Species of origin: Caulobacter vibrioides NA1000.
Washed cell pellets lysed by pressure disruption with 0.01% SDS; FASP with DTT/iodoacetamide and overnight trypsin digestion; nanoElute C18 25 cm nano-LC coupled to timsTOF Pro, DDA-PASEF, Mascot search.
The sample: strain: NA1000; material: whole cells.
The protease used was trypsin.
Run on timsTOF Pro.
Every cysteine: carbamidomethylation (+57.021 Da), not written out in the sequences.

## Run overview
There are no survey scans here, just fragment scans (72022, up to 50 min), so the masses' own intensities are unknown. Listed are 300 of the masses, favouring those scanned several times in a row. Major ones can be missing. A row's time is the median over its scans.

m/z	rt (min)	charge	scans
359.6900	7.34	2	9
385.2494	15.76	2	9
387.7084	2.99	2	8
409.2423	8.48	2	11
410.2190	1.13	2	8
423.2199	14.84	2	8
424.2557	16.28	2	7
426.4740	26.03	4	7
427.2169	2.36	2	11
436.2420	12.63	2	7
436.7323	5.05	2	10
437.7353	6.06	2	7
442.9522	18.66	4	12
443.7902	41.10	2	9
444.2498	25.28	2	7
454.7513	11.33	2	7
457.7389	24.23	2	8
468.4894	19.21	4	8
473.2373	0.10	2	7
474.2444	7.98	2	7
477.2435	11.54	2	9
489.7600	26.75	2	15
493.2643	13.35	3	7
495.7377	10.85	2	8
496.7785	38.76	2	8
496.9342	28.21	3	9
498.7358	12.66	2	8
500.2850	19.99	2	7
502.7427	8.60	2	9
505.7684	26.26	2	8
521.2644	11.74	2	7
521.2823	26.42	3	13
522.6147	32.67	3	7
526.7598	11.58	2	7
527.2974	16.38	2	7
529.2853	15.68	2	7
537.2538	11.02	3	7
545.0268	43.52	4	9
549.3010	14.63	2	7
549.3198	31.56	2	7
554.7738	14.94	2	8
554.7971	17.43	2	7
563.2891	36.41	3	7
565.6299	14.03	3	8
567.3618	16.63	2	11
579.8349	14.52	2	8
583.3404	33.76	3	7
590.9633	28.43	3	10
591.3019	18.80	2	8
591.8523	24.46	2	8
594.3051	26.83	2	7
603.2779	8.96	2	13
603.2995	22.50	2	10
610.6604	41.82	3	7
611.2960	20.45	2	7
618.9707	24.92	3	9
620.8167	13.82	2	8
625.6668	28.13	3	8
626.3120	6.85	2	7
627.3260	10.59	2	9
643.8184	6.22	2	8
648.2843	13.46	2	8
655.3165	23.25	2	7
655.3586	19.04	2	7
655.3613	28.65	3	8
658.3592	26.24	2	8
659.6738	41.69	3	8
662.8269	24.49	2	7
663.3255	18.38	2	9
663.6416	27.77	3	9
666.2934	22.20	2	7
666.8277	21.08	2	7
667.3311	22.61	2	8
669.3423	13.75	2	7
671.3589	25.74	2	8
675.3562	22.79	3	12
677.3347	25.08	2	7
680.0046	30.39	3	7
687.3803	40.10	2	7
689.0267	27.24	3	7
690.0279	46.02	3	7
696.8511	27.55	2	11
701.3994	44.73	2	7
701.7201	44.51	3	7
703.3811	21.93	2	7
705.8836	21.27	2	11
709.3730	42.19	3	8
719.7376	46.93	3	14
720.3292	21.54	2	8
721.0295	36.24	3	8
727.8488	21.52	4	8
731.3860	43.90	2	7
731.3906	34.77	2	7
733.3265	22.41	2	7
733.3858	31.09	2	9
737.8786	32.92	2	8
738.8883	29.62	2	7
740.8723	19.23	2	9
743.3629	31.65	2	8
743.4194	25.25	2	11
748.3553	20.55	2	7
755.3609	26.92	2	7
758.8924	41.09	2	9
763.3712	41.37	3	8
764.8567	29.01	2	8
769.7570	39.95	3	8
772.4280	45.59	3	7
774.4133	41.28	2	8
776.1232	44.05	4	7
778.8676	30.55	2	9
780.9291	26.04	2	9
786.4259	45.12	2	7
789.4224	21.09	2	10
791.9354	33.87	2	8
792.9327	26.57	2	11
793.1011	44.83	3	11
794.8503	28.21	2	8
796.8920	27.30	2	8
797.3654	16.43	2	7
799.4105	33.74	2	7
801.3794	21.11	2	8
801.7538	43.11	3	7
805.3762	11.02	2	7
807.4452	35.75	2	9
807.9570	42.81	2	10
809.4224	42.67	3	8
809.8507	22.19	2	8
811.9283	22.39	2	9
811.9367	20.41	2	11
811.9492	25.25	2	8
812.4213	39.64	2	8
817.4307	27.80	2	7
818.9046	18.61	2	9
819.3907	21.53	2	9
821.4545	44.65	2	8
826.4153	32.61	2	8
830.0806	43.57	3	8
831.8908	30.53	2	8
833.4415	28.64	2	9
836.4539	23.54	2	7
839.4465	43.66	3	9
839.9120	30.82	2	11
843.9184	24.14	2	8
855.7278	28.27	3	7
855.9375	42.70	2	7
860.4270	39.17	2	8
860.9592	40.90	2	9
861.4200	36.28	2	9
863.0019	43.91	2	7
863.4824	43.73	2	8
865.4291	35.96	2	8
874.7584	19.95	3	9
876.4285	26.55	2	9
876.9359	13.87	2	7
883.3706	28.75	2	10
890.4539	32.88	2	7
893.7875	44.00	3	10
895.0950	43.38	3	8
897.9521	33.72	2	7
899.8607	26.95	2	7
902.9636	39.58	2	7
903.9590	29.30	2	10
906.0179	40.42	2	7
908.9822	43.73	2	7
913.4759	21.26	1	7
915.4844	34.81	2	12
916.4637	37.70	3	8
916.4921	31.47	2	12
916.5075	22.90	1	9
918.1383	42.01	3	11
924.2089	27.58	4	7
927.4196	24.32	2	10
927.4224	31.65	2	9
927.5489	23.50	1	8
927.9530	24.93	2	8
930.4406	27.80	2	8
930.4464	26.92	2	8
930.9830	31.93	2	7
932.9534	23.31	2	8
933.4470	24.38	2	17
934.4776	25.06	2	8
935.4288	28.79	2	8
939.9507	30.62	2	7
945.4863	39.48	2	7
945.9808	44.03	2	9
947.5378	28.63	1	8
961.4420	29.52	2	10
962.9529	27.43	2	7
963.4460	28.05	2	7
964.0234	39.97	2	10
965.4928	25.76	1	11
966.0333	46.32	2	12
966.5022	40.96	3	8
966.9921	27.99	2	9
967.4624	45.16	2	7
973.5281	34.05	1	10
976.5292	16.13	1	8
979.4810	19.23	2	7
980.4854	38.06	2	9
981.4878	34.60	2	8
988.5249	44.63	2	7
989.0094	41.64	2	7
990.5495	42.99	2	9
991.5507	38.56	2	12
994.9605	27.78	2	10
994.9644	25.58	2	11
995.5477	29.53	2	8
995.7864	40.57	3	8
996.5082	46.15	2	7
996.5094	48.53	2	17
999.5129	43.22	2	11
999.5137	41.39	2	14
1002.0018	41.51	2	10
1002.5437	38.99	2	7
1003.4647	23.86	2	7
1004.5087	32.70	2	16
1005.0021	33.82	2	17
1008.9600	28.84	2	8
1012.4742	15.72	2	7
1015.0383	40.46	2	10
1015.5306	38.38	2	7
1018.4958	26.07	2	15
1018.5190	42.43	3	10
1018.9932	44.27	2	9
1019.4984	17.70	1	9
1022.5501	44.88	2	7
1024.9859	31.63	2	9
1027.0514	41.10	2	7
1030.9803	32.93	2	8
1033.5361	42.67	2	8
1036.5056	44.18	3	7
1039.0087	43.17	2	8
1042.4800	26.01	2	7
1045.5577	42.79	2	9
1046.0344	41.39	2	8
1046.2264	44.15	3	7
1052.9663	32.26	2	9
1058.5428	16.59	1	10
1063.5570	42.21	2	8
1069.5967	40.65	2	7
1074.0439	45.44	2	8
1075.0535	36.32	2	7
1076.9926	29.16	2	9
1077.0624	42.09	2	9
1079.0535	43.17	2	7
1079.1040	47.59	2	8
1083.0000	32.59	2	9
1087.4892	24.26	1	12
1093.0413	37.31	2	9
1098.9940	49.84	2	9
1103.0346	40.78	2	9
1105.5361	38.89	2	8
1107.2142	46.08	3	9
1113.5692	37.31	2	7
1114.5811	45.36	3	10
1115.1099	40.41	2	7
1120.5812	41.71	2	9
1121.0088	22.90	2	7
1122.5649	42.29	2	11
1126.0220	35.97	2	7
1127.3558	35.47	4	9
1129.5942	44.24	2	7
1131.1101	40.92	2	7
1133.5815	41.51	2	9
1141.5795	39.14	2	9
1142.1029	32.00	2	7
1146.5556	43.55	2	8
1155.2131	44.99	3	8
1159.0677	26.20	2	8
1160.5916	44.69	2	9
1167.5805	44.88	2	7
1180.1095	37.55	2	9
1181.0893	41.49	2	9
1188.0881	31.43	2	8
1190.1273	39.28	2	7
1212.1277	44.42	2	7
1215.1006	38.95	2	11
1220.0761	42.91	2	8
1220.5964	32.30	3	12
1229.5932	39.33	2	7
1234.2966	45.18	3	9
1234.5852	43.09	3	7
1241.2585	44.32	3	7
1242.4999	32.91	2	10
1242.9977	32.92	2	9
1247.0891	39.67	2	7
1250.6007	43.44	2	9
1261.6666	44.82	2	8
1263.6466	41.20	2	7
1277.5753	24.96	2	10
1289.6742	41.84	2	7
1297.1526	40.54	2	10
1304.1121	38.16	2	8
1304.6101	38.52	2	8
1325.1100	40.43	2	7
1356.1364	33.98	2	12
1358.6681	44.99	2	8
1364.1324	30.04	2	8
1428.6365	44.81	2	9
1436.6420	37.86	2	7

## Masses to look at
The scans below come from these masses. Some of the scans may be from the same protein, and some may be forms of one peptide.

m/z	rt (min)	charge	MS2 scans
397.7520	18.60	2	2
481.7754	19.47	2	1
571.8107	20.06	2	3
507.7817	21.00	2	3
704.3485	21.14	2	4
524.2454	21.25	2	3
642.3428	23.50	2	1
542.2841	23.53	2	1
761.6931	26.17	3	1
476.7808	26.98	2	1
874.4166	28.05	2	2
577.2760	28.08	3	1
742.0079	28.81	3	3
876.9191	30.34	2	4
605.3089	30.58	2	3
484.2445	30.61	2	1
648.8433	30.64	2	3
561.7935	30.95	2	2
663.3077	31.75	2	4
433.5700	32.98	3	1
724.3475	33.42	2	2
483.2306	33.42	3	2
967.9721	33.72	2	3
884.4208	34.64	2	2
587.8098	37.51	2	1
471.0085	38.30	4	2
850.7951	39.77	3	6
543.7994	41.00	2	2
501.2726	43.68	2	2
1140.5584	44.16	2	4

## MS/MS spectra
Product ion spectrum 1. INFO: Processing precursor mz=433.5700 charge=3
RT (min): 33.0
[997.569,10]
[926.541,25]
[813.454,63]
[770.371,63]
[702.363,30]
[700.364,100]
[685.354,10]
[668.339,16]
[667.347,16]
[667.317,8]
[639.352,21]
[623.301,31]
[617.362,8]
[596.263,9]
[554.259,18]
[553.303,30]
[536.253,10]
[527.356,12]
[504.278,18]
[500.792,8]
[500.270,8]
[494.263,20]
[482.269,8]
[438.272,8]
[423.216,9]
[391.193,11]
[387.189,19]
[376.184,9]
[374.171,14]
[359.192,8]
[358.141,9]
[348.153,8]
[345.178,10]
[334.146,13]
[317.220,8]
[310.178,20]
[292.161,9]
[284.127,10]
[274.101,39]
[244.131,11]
Fragment ions: 310.18 -> y2; 438.27 -> y3; 553.30 -> y4; 700.36 -> y5; 813.45 -> y6; 926.54 -> y7; 997.57 -> y8; 284.13 -> b3-H2O; 387.19 -> internal-SDAL; 554.26 -> internal-FDKY
ID: VSDALLFDKYK
Probability: 99%
Alternatives: nothing close
Source protein: LPS-assembly protein LptD (lptD, A0A0H3CA88)

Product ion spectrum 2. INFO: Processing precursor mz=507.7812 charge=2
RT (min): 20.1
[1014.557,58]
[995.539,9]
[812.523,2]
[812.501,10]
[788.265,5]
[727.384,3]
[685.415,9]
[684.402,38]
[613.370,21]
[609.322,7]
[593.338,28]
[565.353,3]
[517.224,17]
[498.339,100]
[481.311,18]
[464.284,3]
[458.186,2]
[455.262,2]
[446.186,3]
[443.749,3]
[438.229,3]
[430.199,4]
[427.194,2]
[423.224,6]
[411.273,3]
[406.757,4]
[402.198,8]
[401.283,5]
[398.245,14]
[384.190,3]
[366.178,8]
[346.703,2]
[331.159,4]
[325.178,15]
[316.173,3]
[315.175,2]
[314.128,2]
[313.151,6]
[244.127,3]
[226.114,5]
Fragment ions: 401.28 -> y3; 498.34 -> y4; 613.37 -> y5; 684.40 -> y6; 812.50 -> y7; 406.76 -> y7++; 331.16 -> b3; 402.20 -> b4; 517.22 -> b5; 481.31 -> y4-NH3; 398.25 -> y7-NH3++; 455.26 -> y8-H2O++; 313.15 -> b3-H2O; 384.19 -> b4-H2O; 1014.56 -> precursor; 244.13 -> internal-DK
ID: SDKADPLIR
Probability: 99%
Alternatives: nothing close
Source protein: Beta-barrel assembly machine (BAM) protein BamF (bamF, A0A0H3C6G4)

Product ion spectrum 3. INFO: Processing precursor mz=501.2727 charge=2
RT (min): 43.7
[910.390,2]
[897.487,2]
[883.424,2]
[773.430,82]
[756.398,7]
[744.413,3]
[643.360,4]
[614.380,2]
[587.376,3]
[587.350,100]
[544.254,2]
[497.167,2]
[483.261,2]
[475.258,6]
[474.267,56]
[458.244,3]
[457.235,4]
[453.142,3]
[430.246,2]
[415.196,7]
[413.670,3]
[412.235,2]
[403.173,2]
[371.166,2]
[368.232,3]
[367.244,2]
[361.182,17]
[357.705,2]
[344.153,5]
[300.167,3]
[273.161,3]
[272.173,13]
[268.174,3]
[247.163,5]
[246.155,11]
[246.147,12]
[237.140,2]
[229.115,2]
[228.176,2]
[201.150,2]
Fragment ions: 246.16 -> y2; 361.18 -> y3; 474.27 -> y4; 587.35 -> y5; 773.43 -> y6; 229.12 -> b2; 415.20 -> b3; 756.40 -> b6; 344.15 -> y3-NH3; 457.24 -> y4-NH3
ID: DLWILDAR
Probability: 65%
Alternatives: DLWLLDAR (30%)
Source protein: FeaR-family transcriptional regulator (CCNA_00750, A0A0H3C670)

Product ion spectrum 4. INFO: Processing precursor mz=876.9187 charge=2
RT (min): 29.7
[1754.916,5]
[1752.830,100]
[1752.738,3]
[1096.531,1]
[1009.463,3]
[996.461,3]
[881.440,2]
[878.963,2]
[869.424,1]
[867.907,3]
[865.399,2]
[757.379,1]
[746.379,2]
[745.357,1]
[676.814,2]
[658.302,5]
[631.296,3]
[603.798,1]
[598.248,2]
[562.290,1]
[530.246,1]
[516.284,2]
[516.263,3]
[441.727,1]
Fragment ions: 516.26 -> y4; 631.30 -> y5; 881.44 -> y7; 996.46 -> y8; 676.81 -> y11++; 530.25 -> b5; 658.30 -> b6; 757.38 -> b7; 1009.46 -> b9; 603.80 -> y10-NH3++; 867.91 -> precursor-H2O++; 1752.83 -> precursor
ID: ATLDEQVDHIDFHGR
Probability: 99%
Alternatives: nothing close
Source protein: FeaR-family transcriptional regulator (CCNA_00750, A0A0H3C670)

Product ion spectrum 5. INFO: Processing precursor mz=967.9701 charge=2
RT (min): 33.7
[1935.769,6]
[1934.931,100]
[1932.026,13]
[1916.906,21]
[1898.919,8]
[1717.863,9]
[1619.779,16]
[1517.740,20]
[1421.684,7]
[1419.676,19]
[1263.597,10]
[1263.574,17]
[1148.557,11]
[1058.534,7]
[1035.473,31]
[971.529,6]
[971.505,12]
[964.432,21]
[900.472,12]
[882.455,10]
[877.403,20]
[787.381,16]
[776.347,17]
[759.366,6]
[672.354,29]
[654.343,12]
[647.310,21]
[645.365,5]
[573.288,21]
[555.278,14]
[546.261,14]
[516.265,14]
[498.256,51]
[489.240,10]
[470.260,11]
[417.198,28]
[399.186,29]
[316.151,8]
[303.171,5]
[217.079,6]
Fragment ions: 489.24 -> y4; 546.26 -> y5; 647.31 -> y6; 776.35 -> y7; 877.40 -> y8; 964.43 -> y9; 1035.47 -> y10; 1148.56 -> y11; 1263.57 -> y12; 1419.68 -> y14; 1619.78 -> y16; 217.08 -> b2; 316.15 -> b3; 417.20 -> b4; 516.27 -> b5; 573.29 -> b6; 672.35 -> b7; 787.38 -> b8; 900.47 -> b9; 971.51 -> b10; 1058.53 -> b11; 399.19 -> b4-H2O; 498.26 -> b5-H2O; 555.28 -> b6-H2O; 654.34 -> b7-H2O; 882.46 -> b9-H2O; 1934.93 -> precursor
ID: SEVTVGVDLASTETGDAQR
Probability: 99%
Alternatives: nothing close
Source protein: YceI/cytochrome b561 periplasmic protein (CCNA_03502, A0A0H3CF39)

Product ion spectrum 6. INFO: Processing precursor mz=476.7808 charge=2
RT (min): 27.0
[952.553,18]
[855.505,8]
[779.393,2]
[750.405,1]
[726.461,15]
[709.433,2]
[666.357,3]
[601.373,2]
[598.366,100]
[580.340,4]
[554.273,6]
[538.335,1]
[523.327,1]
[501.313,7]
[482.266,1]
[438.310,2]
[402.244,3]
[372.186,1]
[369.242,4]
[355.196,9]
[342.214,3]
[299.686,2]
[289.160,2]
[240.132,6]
Fragment ions: 289.16 -> y3; 402.24 -> y4; 501.31 -> y5; 598.37 -> y6; 299.69 -> y6++; 726.46 -> y7; 855.51 -> y8; 355.20 -> b3; 709.43 -> y7-NH3; 952.55 -> precursor
ID: PEKPVLGGR
Probability: 99%
Alternatives: nothing close
Source protein: LPS-assembly protein LptD (lptD, A0A0H3CA88)

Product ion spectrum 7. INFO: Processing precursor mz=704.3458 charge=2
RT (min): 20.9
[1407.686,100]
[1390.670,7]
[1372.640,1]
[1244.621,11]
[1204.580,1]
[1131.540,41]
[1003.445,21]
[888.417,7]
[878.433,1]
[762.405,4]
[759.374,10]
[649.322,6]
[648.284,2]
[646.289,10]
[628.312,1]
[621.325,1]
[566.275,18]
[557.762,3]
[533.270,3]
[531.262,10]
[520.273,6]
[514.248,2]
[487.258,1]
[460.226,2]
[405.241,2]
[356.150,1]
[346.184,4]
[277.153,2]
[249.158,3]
Fragment ions: 346.18 -> y3; 460.23 -> y4; 531.26 -> y5; 646.29 -> y6; 759.37 -> y7; 888.42 -> y8; 1003.45 -> y9; 1131.54 -> y10; 566.28 -> y10++; 1244.62 -> y11; 277.15 -> b2; 520.27 -> b4; 649.32 -> b5; 762.41 -> b6; 557.76 -> y10-NH3++; 249.16 -> a2; 621.33 -> a5; 1407.69 -> precursor
ID: YLKDELDANGNR
Probability: 99%
Alternatives: nothing close
Source protein: LPS-assembly protein LptD (lptD, A0A0H3CA88)

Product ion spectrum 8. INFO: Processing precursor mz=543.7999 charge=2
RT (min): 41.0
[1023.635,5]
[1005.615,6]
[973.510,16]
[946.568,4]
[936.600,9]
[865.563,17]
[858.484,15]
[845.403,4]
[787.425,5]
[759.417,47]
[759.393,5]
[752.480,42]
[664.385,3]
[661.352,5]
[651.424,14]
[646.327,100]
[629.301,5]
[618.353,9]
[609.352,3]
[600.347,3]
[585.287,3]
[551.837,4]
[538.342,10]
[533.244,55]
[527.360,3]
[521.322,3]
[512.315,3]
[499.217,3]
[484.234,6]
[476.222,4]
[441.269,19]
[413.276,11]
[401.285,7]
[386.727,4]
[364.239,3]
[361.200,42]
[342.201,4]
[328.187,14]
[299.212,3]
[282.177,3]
Fragment ions: no ion series assigned
ID: not identified

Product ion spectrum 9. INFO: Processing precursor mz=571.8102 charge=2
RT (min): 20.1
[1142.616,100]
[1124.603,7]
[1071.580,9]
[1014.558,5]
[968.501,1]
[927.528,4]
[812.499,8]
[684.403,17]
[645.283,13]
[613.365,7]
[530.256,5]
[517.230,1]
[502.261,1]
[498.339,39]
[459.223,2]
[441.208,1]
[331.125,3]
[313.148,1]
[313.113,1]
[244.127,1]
Relative to scan 2, the neutral mass is about 128.06 Da heavier. The peaks in common include that scan's y4, y5, y6 and y7. Moved by the same mass: that scan's b3 to 459.22 (b5 here), b4 to 530.26 (b6 here), b5 to 645.28 (b7 here).
Fragment ions: 498.34 -> y4; 613.37 -> y5; 684.40 -> y6; 812.50 -> y7; 927.53 -> y8; 1014.56 -> y9; 1071.58 -> y10; 331.13 -> b4; 459.22 -> b5; 530.26 -> b6; 645.28 -> b7; 968.50 -> b10; 313.11 -> b4-H2O; 441.21 -> b5-H2O; 502.26 -> a6; 1142.62 -> precursor; 244.13 -> internal-DK
ID: AGSDKADPLIR
Probability: 99%
Alternatives: nothing close
Source protein: Beta-barrel assembly machine (BAM) protein BamF (bamF, A0A0H3C6G4)

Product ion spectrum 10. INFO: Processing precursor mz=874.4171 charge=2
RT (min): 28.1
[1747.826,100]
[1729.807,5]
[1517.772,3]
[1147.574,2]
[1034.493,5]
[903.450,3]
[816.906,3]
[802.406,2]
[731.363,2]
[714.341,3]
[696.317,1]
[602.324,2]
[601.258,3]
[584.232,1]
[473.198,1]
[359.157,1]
Fragment ions: 602.32 -> y6; 731.36 -> y7; 802.41 -> y8; 903.45 -> y9; 1034.49 -> y10; 1147.57 -> y11; 1517.77 -> y14; 816.91 -> y15++; 359.16 -> b3; 473.20 -> b4; 601.26 -> b5; 714.34 -> b6; 584.23 -> b5-NH3; 1747.83 -> precursor
ID: DDKNQIMTAEGAVEAR
Probability: 99%
Alternatives: nothing close
Source protein: LPS-assembly protein LptD (lptD, A0A0H3CA88)

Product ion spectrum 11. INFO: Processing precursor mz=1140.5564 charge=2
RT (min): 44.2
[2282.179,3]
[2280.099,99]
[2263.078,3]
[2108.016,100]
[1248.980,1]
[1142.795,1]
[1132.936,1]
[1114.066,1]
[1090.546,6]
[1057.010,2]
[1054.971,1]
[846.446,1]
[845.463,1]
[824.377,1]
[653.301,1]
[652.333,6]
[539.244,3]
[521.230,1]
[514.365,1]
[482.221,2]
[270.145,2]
Fragment ions: 514.37 -> y4; 845.46 -> y7; 2108.02 -> y19; 270.15 -> b3; 482.22 -> b5; 539.24 -> b6; 652.33 -> b7; 824.38 -> b9; 521.23 -> b6-H2O; 2280.10 -> precursor
ID: TAPPDGLGDDGYYLESDLLIR
Probability: 90%
Alternatives: nothing close
Source protein: LPS-assembly protein LptD (lptD, A0A0H3CA88)

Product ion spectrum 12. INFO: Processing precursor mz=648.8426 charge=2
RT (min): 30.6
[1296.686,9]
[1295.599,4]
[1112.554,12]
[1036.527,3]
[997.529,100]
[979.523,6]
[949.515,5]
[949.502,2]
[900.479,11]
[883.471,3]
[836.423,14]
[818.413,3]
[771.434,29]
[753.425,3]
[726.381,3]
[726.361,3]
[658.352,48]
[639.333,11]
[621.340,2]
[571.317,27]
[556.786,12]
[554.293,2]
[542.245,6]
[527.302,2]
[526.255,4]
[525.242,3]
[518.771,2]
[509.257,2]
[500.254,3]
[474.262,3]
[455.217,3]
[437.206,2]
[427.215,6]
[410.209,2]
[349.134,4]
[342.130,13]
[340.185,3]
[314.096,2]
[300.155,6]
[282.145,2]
Fragment ions: 474.26 -> y4; 571.32 -> y5; 658.35 -> y6; 771.43 -> y7; 900.48 -> y8; 997.53 -> y9; 1112.55 -> y10; 556.79 -> y10++; 300.16 -> b3; 526.26 -> b5; 639.33 -> b6; 726.36 -> b7; 554.29 -> y5-NH3; 753.43 -> y7-H2O; 979.52 -> y9-H2O; 282.15 -> b3-H2O; 340.19 -> internal-PEL; 342.13 -> internal-DPE; 427.22 -> internal-PELS
ID: LADPELSPEAVR
Probability: 99%
Alternatives: nothing close
Source protein: FeaR-family transcriptional regulator (CCNA_00750, A0A0H3C670)

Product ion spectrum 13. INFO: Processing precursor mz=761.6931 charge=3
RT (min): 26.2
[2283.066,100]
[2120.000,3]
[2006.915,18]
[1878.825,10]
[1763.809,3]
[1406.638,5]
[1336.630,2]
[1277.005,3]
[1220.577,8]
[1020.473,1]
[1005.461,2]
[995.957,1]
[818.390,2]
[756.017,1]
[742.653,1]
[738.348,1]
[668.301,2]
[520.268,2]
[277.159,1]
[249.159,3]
Against scan 7, the neutral mass is about 875.38 Da heavier. Shared peaks include that scan's b2 and b4. Shifted by that mass: that scan's y5 to 1406.64 (y12 here), y8 to 1763.81 (y15 here), y9 to 1878.83 (y16 here), y10 to 2006.92 (y17 here), y11 to 2120.00 (y18 here).
Fragment ions: 1220.58 -> y10; 668.30 -> y11++; 1406.64 -> y12; 1763.81 -> y15; 1878.83 -> y16; 2006.92 -> y17; 2120.00 -> y18; 277.16 -> b2; 520.27 -> b4; 249.16 -> a2; 756.02 -> precursor-NH3+++; 2283.07 -> precursor
ID: YLKDELDAN(deam)GNRQENFEAR
Probability: 85%
Alternatives: nothing close
Source protein: LPS-assembly protein LptD (lptD, A0A0H3CA88)

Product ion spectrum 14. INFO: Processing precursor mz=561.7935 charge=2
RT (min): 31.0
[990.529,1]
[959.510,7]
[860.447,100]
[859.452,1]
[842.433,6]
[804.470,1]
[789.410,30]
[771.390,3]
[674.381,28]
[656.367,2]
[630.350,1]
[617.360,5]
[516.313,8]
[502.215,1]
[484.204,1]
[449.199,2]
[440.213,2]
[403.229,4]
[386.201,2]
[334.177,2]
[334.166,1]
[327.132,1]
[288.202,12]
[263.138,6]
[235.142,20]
Fragment ions: 288.20 -> y2; 403.23 -> y3; 516.31 -> y4; 617.36 -> y5; 674.38 -> y6; 789.41 -> y7; 860.45 -> y8; 959.51 -> y9; 263.14 -> b2; 334.18 -> b3; 449.20 -> b4; 386.20 -> y3-NH3; 656.37 -> y6-H2O; 771.39 -> y7-H2O; 842.43 -> y8-H2O; 235.14 -> a2
ID: YVADGTLDLR
Probability: 99%
Alternatives: nothing close
Source protein: YceI/cytochrome b561 periplasmic protein (CCNA_03502, A0A0H3CF39)

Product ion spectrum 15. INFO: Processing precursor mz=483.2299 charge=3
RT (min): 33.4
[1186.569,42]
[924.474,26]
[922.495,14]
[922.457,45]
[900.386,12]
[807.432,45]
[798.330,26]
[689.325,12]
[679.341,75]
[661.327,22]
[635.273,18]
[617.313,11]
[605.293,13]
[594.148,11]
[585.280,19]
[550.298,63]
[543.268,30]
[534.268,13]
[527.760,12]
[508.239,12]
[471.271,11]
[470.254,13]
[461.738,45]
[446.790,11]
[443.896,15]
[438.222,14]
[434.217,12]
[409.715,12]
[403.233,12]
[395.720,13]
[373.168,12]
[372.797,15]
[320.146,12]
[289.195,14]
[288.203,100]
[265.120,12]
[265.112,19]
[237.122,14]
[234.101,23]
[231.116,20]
Fragment ions: 288.20 -> y2; 403.23 -> y3; 550.30 -> y4; 679.34 -> y5; 807.43 -> y6; 922.46 -> y7; 461.74 -> y7++; 543.27 -> y8++; 1186.57 -> y9; 661.33 -> y5-H2O; 534.27 -> y8-H2O++; 585.28 -> y9-NH3++; 237.12 -> internal-TY-CO; 265.12 -> internal-TY; 508.24 -> internal-TYDK
ID: GGFTYDKEFDIR
Probability: 90%
Alternatives: nothing close
Source protein: LPS-assembly protein LptD (lptD, A0A0H3CA88)

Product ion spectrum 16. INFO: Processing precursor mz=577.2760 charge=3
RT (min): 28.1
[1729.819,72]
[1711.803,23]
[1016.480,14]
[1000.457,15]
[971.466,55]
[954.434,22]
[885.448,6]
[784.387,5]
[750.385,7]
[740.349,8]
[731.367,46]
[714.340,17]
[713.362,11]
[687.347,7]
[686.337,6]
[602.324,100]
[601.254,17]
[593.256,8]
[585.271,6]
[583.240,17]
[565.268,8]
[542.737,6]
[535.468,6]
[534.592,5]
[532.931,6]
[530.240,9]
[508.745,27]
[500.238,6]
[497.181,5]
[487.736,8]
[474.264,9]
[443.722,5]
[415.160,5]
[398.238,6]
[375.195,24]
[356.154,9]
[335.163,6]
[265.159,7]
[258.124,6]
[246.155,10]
Relative to scan 10, the neutral mass is about 18.01 Da lighter. Shared peaks include that scan's b5, b6, y6 and y7. Shifted by that mass: scan 10's y9 to 885.45, y10 to 1016.48.
Fragment ions: 246.16 -> y2; 375.20 -> y3; 474.26 -> y4; 602.32 -> y6; 731.37 -> y7; 885.45 -> y9; 1016.48 -> y10; 508.75 -> y10++; 686.34 -> y13++; 750.39 -> y14++; 601.25 -> b5; 714.34 -> b6; 593.26 -> b11++; 713.36 -> y7-H2O; 784.39 -> y8-H2O; 583.24 -> b5-H2O; 1729.82 -> precursor; 415.16 -> internal-MT(-h2o)AE
ID: DDKNQIMT(-h2o)AEGAVEAR
Probability: 75%
Alternatives: nothing close
Source protein: LPS-assembly protein LptD (lptD, A0A0H3CA88), if the peptide is right

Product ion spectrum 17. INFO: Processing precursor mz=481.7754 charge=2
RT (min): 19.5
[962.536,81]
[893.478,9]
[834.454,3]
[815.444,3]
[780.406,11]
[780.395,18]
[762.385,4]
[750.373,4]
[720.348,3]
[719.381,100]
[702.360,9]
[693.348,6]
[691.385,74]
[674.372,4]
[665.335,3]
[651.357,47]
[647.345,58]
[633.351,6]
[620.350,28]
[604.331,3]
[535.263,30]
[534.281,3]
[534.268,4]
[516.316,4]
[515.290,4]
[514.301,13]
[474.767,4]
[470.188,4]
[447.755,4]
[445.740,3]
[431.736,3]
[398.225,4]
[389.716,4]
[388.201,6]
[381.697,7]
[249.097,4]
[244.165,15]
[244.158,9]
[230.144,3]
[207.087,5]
Fragment ions: 244.17 -> y2; 388.20 -> b4; 535.26 -> b5; 719.38 -> b7; 702.36 -> b7-NH3; 691.39 -> a7; 962.54 -> precursor
ID: RSSGFLAPK
Probability: 90%
Alternatives: nothing close
Source protein: LPS-assembly protein LptD (lptD, A0A0H3CA88)

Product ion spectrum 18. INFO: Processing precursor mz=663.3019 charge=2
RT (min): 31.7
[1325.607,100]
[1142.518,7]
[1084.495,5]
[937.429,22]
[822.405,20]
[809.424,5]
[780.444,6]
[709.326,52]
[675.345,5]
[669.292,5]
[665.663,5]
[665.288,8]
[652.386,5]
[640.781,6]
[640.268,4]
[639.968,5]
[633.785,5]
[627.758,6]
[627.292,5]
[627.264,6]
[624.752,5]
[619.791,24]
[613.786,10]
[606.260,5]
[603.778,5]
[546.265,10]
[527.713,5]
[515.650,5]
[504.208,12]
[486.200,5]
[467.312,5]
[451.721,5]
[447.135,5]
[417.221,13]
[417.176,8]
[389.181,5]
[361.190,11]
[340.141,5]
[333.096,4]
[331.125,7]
Fragment ions: 417.22 -> y4; 546.27 -> y5; 709.33 -> y6; 822.41 -> y7; 937.43 -> y8; 1084.50 -> y9; 619.79 -> y11++; 389.18 -> b4; 504.21 -> b5; 486.20 -> b5-H2O; 1325.61 -> precursor; 417.18 -> internal-PGFD
ID: SPGFDLYEGGQR
Probability: 90%
Alternatives: nothing close
Source protein: LPS-assembly protein LptD (lptD, A0A0H3CA88)

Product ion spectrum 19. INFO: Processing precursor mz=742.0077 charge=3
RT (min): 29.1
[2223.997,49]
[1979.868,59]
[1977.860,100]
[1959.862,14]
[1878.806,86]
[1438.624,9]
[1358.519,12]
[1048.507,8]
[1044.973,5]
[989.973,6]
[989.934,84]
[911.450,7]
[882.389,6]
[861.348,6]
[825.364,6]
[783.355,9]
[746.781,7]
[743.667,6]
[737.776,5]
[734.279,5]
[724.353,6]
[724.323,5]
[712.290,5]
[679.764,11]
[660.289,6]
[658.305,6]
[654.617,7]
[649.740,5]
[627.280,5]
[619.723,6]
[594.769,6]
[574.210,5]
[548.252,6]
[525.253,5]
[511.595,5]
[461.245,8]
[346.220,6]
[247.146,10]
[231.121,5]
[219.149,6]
Fragment ions: 783.36 -> y7; 911.45 -> y8; 1048.51 -> y9; 882.39 -> y16++; 1878.81 -> y17; 1977.86 -> y18; 247.15 -> b2; 461.25 -> b4; 1959.86 -> y18-H2O; 219.15 -> a2
ID: FVVDDEN(deam)GDLAHKDESFASK
Probability: 75%
Alternatives: nothing close
Source protein: Beta-barrel assembly machine (BAM) protein BamF (bamF, A0A0H3C6G4), if the peptide is right

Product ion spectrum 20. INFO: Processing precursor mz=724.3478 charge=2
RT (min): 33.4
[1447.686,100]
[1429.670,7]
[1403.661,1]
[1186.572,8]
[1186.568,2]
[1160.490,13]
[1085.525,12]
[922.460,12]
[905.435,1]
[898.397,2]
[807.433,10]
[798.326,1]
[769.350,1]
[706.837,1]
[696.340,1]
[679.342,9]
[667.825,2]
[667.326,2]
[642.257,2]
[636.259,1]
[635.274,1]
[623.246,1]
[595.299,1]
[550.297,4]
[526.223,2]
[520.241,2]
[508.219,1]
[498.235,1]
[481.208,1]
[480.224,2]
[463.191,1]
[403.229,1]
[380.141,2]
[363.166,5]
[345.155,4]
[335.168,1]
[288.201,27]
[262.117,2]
The same neutral mass as scan 15, in a different charge state and at about the same time. The peaks in common include that scan's y2, y3, y4, y5, y6, y7 and y9.
Fragment ions: 288.20 -> y2; 403.23 -> y3; 550.30 -> y4; 679.34 -> y5; 807.43 -> y6; 922.46 -> y7; 1085.53 -> y8; 1186.57 -> y9; 667.33 -> y10++; 262.12 -> b3; 363.17 -> b4; 526.22 -> b5; 769.35 -> b7; 898.40 -> b8; 1160.49 -> b10; 905.44 -> y7-NH3; 345.16 -> b4-H2O; 508.22 -> b5-H2O; 623.25 -> b6-H2O; 335.17 -> a4; 498.24 -> a5; 1447.69 -> precursor; 520.24 -> internal-DKEF; 667.83 -> y10++ isotope
ID: GGFTYDKEFDIR
Probability: 99%
Alternatives: nothing close
Source protein: LPS-assembly protein LptD (lptD, A0A0H3CA88)

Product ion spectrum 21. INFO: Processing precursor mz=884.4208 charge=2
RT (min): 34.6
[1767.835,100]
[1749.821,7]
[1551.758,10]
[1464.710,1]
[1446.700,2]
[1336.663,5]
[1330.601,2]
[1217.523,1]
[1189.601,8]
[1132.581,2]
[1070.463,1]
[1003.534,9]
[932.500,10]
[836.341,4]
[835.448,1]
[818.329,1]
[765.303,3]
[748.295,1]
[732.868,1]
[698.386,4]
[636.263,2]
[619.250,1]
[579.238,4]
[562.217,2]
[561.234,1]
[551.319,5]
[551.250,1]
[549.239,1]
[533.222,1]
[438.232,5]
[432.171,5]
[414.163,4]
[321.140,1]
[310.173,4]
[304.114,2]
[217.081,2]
Fragment ions: 310.17 -> y2; 438.23 -> y4; 551.32 -> y5; 698.39 -> y6; 835.45 -> y7; 932.50 -> y8; 1003.53 -> y9; 1132.58 -> y10; 1189.60 -> y11; 1336.66 -> y12; 1464.71 -> y13; 732.87 -> y13++; 1551.76 -> y14; 217.08 -> b2; 304.11 -> b3; 432.17 -> b4; 579.24 -> b5; 636.26 -> b6; 765.30 -> b7; 836.34 -> b8; 1070.46 -> b10; 1217.52 -> b11; 1330.60 -> b12; 1446.70 -> y13-H2O; 414.16 -> b4-H2O; 561.23 -> b5-H2O; 562.22 -> b5-NH3; 818.33 -> b8-H2O; 1767.84 -> precursor
ID: SESQFGEAPHFLGAYK
Probability: 99%
Alternatives: nothing close
Source protein: LPS-assembly protein LptD (lptD, A0A0H3CA88)

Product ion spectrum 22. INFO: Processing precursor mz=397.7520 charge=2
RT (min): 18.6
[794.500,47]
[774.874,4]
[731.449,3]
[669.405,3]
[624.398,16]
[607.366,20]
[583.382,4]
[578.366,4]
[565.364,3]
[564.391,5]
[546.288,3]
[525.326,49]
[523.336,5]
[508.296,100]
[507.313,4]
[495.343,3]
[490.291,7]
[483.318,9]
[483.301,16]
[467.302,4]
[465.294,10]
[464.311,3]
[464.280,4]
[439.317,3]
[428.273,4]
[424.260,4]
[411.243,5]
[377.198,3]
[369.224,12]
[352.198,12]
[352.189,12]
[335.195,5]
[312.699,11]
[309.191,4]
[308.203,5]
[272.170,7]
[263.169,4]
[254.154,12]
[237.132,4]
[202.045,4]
Fragment ions: 272.17 -> y2; 428.27 -> y3; 525.33 -> y4; 263.17 -> y4++; 624.40 -> y5; 312.70 -> y5++; 523.34 -> b5; 411.24 -> y3-NH3; 507.31 -> y4-H2O; 508.30 -> y4-NH3; 607.37 -> y5-NH3; 495.34 -> a5; 794.50 -> precursor
ID: GLVPRPR
Probability: 90%
Alternatives: nothing close
Source protein: Membrane fusion protein (MFP) family protein (rsaE, A0A0H3C6E1)

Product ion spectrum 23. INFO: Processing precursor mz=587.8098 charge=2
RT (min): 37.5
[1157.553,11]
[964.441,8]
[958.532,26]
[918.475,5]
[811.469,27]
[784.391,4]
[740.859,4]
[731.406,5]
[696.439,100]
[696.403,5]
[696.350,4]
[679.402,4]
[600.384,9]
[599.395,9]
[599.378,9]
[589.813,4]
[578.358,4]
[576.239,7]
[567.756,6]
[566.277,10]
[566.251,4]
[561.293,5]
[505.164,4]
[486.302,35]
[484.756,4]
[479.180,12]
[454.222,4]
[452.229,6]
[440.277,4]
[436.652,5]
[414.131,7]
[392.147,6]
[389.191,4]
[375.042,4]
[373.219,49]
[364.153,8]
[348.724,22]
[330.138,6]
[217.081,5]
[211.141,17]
Fragment ions: 373.22 -> y3; 486.30 -> y4; 599.40 -> y5; 696.44 -> y6; 348.72 -> y6++; 811.47 -> y7; 958.53 -> y8; 217.08 -> b2; 364.15 -> b3; 479.18 -> b4; 576.24 -> b5; 679.40 -> y6-NH3; 784.39 -> b7-H2O; 392.15 -> internal-EFD
ID: SEFDPLLPTR
Probability: 99%
Alternatives: nothing close
Source protein: LPS-assembly protein LptD (lptD, A0A0H3CA88)

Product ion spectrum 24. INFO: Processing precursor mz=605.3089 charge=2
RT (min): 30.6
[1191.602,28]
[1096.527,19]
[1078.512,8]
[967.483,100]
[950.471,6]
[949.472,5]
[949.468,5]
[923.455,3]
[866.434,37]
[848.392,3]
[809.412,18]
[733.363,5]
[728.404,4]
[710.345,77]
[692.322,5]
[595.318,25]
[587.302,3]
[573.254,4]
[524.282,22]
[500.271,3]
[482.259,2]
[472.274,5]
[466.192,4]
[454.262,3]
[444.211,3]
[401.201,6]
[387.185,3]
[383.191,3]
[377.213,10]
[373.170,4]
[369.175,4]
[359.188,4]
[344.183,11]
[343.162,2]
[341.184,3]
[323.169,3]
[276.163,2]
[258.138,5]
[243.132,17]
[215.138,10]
Fragment ions: 276.16 -> y2; 377.21 -> y3; 524.28 -> y4; 595.32 -> y5; 710.35 -> y6; 809.41 -> y7; 866.43 -> y8; 967.48 -> y9; 1096.53 -> y10; 243.13 -> b2; 344.18 -> b3; 401.20 -> b4; 500.27 -> b5; 949.47 -> y9-H2O; 1078.51 -> y10-H2O; 383.19 -> b4-H2O; 482.26 -> b5-H2O; 215.14 -> a2; 472.27 -> a5; 343.16 -> internal-GVDA; 373.17 -> internal-TGVD; 387.19 -> internal-ETGV; 950.47 -> y9-H2O isotope
ID: IETGVDAFTTR
Probability: 99%
Alternatives: nothing close
Source protein: LPS-assembly protein LptD (lptD, A0A0H3CA88)

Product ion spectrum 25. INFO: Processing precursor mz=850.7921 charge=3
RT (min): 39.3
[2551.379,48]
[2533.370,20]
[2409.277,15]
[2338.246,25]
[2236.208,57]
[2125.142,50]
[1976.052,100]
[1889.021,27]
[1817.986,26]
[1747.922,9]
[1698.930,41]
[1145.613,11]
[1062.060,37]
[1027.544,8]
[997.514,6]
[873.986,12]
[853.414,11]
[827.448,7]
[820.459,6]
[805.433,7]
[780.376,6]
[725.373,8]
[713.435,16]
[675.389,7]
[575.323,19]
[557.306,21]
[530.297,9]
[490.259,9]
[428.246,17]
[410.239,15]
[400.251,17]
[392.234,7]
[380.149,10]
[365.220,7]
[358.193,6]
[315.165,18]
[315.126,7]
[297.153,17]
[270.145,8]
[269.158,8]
Fragment ions: 713.44 -> y6; 1027.54 -> y10; 725.37 -> y14++; 873.99 -> y17++; 1817.99 -> y18; 1889.02 -> y19; 1976.05 -> y20; 1062.06 -> y21++; 2236.21 -> y22; 315.17 -> b4; 428.25 -> b5; 575.32 -> b6; 297.15 -> b4-H2O; 410.24 -> b5-H2O; 557.31 -> b6-H2O
ID: AAATLFSAAILAHGEVAGADARPIEK
Probability: 90%
Alternatives: nothing close
Source protein: FeaR-family transcriptional regulator (CCNA_00750, A0A0H3C670)

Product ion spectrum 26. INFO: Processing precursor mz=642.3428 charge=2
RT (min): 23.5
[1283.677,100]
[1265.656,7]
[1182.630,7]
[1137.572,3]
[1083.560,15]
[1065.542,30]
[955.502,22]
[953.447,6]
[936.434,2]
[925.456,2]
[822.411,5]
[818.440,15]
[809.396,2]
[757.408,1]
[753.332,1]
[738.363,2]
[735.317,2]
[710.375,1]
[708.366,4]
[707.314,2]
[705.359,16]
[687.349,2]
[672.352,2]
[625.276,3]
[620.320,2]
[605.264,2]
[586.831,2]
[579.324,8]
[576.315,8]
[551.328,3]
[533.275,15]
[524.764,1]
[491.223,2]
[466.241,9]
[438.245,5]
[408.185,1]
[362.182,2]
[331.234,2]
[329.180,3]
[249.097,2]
Fragment ions: 331.23 -> y3; 576.32 -> y6; 705.36 -> y7; 818.44 -> y8; 955.50 -> y9; 1083.56 -> y10; 1182.63 -> y11; 329.18 -> b3; 466.24 -> b4; 579.32 -> b5; 708.37 -> b6; 822.41 -> b8; 953.45 -> b9; 1137.57 -> b11; 687.35 -> y7-H2O; 1065.54 -> y10-H2O; 533.28 -> y10-H2O++; 524.76 -> b10-H2O++; 438.25 -> a4; 551.33 -> a5; 925.46 -> a9; 1283.68 -> precursor
ID: TVQHLEGGMLAK
Probability: 99%
Alternatives: nothing close
Source protein: Membrane fusion protein (MFP) family protein (rsaE, A0A0H3C6E1)

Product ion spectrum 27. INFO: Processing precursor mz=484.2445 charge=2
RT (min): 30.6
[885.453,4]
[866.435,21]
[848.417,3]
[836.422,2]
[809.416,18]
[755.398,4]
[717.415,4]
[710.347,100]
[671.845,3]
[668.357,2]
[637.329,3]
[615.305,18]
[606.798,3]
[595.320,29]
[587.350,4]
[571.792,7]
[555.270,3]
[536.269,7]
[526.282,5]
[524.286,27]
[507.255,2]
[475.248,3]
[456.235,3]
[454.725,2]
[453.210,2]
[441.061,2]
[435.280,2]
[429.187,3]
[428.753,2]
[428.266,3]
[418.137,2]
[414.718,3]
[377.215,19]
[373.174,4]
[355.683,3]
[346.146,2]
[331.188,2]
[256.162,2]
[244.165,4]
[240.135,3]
Compared with scan 24, the neutral mass is about 242.13 Da lighter. Shared peaks include scan 24's y3, y4, y5, y6, y7 and y8.
Fragment ions: 377.22 -> y3; 524.29 -> y4; 595.32 -> y5; 710.35 -> y6; 809.42 -> y7; 866.44 -> y8; 373.17 -> b4; 507.26 -> y4-NH3; 240.14 -> b3-H2O
ID: TGVDAFTTR
Probability: 99%
Alternatives: nothing close
Source protein: LPS-assembly protein LptD (lptD, A0A0H3CA88)

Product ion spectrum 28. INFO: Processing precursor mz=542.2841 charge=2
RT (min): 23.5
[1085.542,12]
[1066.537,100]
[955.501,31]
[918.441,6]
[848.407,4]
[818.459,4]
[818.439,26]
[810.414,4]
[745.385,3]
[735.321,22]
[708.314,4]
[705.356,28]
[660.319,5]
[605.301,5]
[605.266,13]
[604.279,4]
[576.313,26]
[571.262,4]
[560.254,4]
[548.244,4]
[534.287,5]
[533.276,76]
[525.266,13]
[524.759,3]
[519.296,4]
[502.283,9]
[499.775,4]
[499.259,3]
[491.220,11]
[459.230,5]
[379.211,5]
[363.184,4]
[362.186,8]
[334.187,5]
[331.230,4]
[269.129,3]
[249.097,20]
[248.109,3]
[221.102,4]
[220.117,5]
Relative to scan 26, the neutral mass is about 200.12 Da lighter. Recurring here: scan 26's y3, y6, y7, y8 and y9. Moved by the same mass: that scan's b5 to 379.21 (b3 here).
Fragment ions: 331.23 -> y3; 519.30 -> y5; 576.31 -> y6; 705.36 -> y7; 818.44 -> y8; 955.50 -> y9; 379.21 -> b3; 248.11 -> b2-H2O; 249.10 -> b2-NH3; 362.19 -> b3-NH3; 491.22 -> b4-NH3; 548.24 -> b5-NH3; 604.28 -> b6-H2O; 605.27 -> b6-NH3; 735.32 -> b7-H2O; 848.41 -> b8-H2O; 533.28 -> precursor-H2O++
ID: QHLEGGMLAK
Probability: 99%
Alternatives: nothing close
Source protein: Membrane fusion protein (MFP) family protein (rsaE, A0A0H3C6E1)

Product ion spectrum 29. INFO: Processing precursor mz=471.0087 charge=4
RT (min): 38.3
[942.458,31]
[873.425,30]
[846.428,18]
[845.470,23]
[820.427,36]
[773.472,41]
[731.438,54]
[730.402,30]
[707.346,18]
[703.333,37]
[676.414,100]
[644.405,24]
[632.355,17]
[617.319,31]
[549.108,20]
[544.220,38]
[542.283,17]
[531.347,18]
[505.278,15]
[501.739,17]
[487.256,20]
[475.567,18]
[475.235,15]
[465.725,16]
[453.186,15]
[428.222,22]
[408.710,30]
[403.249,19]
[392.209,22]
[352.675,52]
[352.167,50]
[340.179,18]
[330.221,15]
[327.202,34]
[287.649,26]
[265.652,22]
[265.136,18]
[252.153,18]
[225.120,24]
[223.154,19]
Fragment ions: 287.65 -> b4++; 703.33 -> b5; 352.17 -> b5++; 408.71 -> b6++; 873.43 -> b7; 501.74 -> b8++; 475.24 -> b12+++; 428.22 -> b7-H2O++; 223.15 -> a2; 327.20 -> internal-NVL; 453.19 -> internal-WHE; 475.57 -> b12+++ isotope
ID: HLWHEIGEIGHNVLVK
Probability: 90%
Alternatives: nothing close
Source protein: YceI/cytochrome b561 periplasmic protein (CCNA_03502, A0A0H3CF39)

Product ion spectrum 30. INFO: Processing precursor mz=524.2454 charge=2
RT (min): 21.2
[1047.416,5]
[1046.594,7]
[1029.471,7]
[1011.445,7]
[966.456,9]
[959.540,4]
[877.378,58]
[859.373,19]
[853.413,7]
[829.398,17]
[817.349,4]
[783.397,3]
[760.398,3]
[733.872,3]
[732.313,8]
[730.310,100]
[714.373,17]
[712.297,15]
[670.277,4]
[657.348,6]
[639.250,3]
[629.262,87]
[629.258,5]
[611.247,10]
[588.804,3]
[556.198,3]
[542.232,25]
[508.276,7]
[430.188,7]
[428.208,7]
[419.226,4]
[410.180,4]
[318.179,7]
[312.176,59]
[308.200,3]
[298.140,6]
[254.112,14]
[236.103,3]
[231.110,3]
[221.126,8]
Fragment ions: 312.18 -> y2; 542.23 -> y4; 629.26 -> y5; 730.31 -> y6; 877.38 -> y7; 318.18 -> b3; 419.23 -> b4; 410.18 -> y3-NH3; 611.25 -> y5-H2O; 712.30 -> y6-H2O; 859.37 -> y7-H2O; 430.19 -> y7-H2O++
ID: GLFTSDDHR
Probability: 99%
Alternatives: nothing close
Source protein: LPS-assembly protein LptD (lptD, A0A0H3CA88)

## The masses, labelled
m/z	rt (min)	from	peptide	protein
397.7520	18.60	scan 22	GLVPRPR	rsaE
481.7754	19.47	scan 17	RSSGFLAPK	lptD
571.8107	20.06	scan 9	AGSDKADPLIR	bamF
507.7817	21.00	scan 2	SDKADPLIR	bamF
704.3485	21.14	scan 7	YLKDELDANGNR	lptD
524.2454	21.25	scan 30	GLFTSDDHR	lptD
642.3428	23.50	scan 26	TVQHLEGGMLAK	rsaE
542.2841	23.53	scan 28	QHLEGGMLAK	rsaE
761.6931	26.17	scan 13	YLKDELDAN(deam)GNRQENFEAR	lptD
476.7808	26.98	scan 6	PEKPVLGGR	lptD
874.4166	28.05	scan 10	DDKNQIMTAEGAVEAR	lptD
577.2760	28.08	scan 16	DDKNQIMT(-h2o)AEGAVEAR (uncertain)	lptD, if the peptide is right
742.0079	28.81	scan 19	FVVDDEN(deam)GDLAHKDESFASK (uncertain)	bamF, if the peptide is right
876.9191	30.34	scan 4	ATLDEQVDHIDFHGR	FeaR-family transcriptional regulator (A0A0H3C670)
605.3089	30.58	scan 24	IETGVDAFTTR	lptD
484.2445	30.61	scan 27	TGVDAFTTR	lptD
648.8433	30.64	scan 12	LADPELSPEAVR	FeaR-family transcriptional regulator (A0A0H3C670)
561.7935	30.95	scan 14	YVADGTLDLR	YceI/cytochrome b561 periplasmic protein (A0A0H3CF39)
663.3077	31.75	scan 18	SPGFDLYEGGQR	lptD
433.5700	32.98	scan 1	VSDALLFDKYK	lptD
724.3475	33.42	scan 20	GGFTYDKEFDIR	lptD
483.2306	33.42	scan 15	GGFTYDKEFDIR	lptD
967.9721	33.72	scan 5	SEVTVGVDLASTETGDAQR	YceI/cytochrome b561 periplasmic protein (A0A0H3CF39)
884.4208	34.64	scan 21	SESQFGEAPHFLGAYK	lptD
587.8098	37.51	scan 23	SEFDPLLPTR	lptD
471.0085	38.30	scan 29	HLWHEIGEIGHNVLVK	YceI/cytochrome b561 periplasmic protein (A0A0H3CF39)
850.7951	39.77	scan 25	AAATLFSAAILAHGEVAGADARPIEK	FeaR-family transcriptional regulator (A0A0H3C670)
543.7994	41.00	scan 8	not assigned	-
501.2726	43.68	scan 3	DLWILDAR (I or L uncertain)	FeaR-family transcriptional regulator (A0A0H3C670)
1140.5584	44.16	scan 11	TAPPDGLGDDGYYLESDLLIR	lptD

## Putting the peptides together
- Scans 1, 6, 7, 10, 11, 13, 15, 17, 18, 20, 21, 23, 24, 27 and 30: 14 peptides of LPS-assembly protein LptD (lptD, A0A0H3CA88). These scans cover residues 58-94, 238-246, 302-313, 347-357, 366-374, 433-441, 454-469, 605-616, 643-652, 692-702 and 709-727 of its 809 residues. Scan 16 may belong here too.
- Scans 2 and 9: 2 peptides of Beta-barrel assembly machine (BAM) protein BamF (bamF, A0A0H3C6G4). These scans cover residues 99-109 of its 189 residues. Scan 19 may belong here too.
- Scans 3, 4, 12 and 25: 4 peptides of FeaR-family transcriptional regulator (CCNA_00750, A0A0H3C670). These scans cover residues 9-16, 136-150, 187-212 and 226-237 of its 342 residues.
- Scans 5, 14 and 29: 3 peptides of YceI/cytochrome b561 periplasmic protein (CCNA_03502, A0A0H3CF39). These scans cover residues 141-156, 307-325 and 358-367 of its 427 residues.
- Scans 22, 26 and 28: 3 peptides of Membrane fusion protein (MFP) family protein (rsaE, A0A0H3C6E1). These scans cover residues 58-69 and 205-211 of its 436 residues.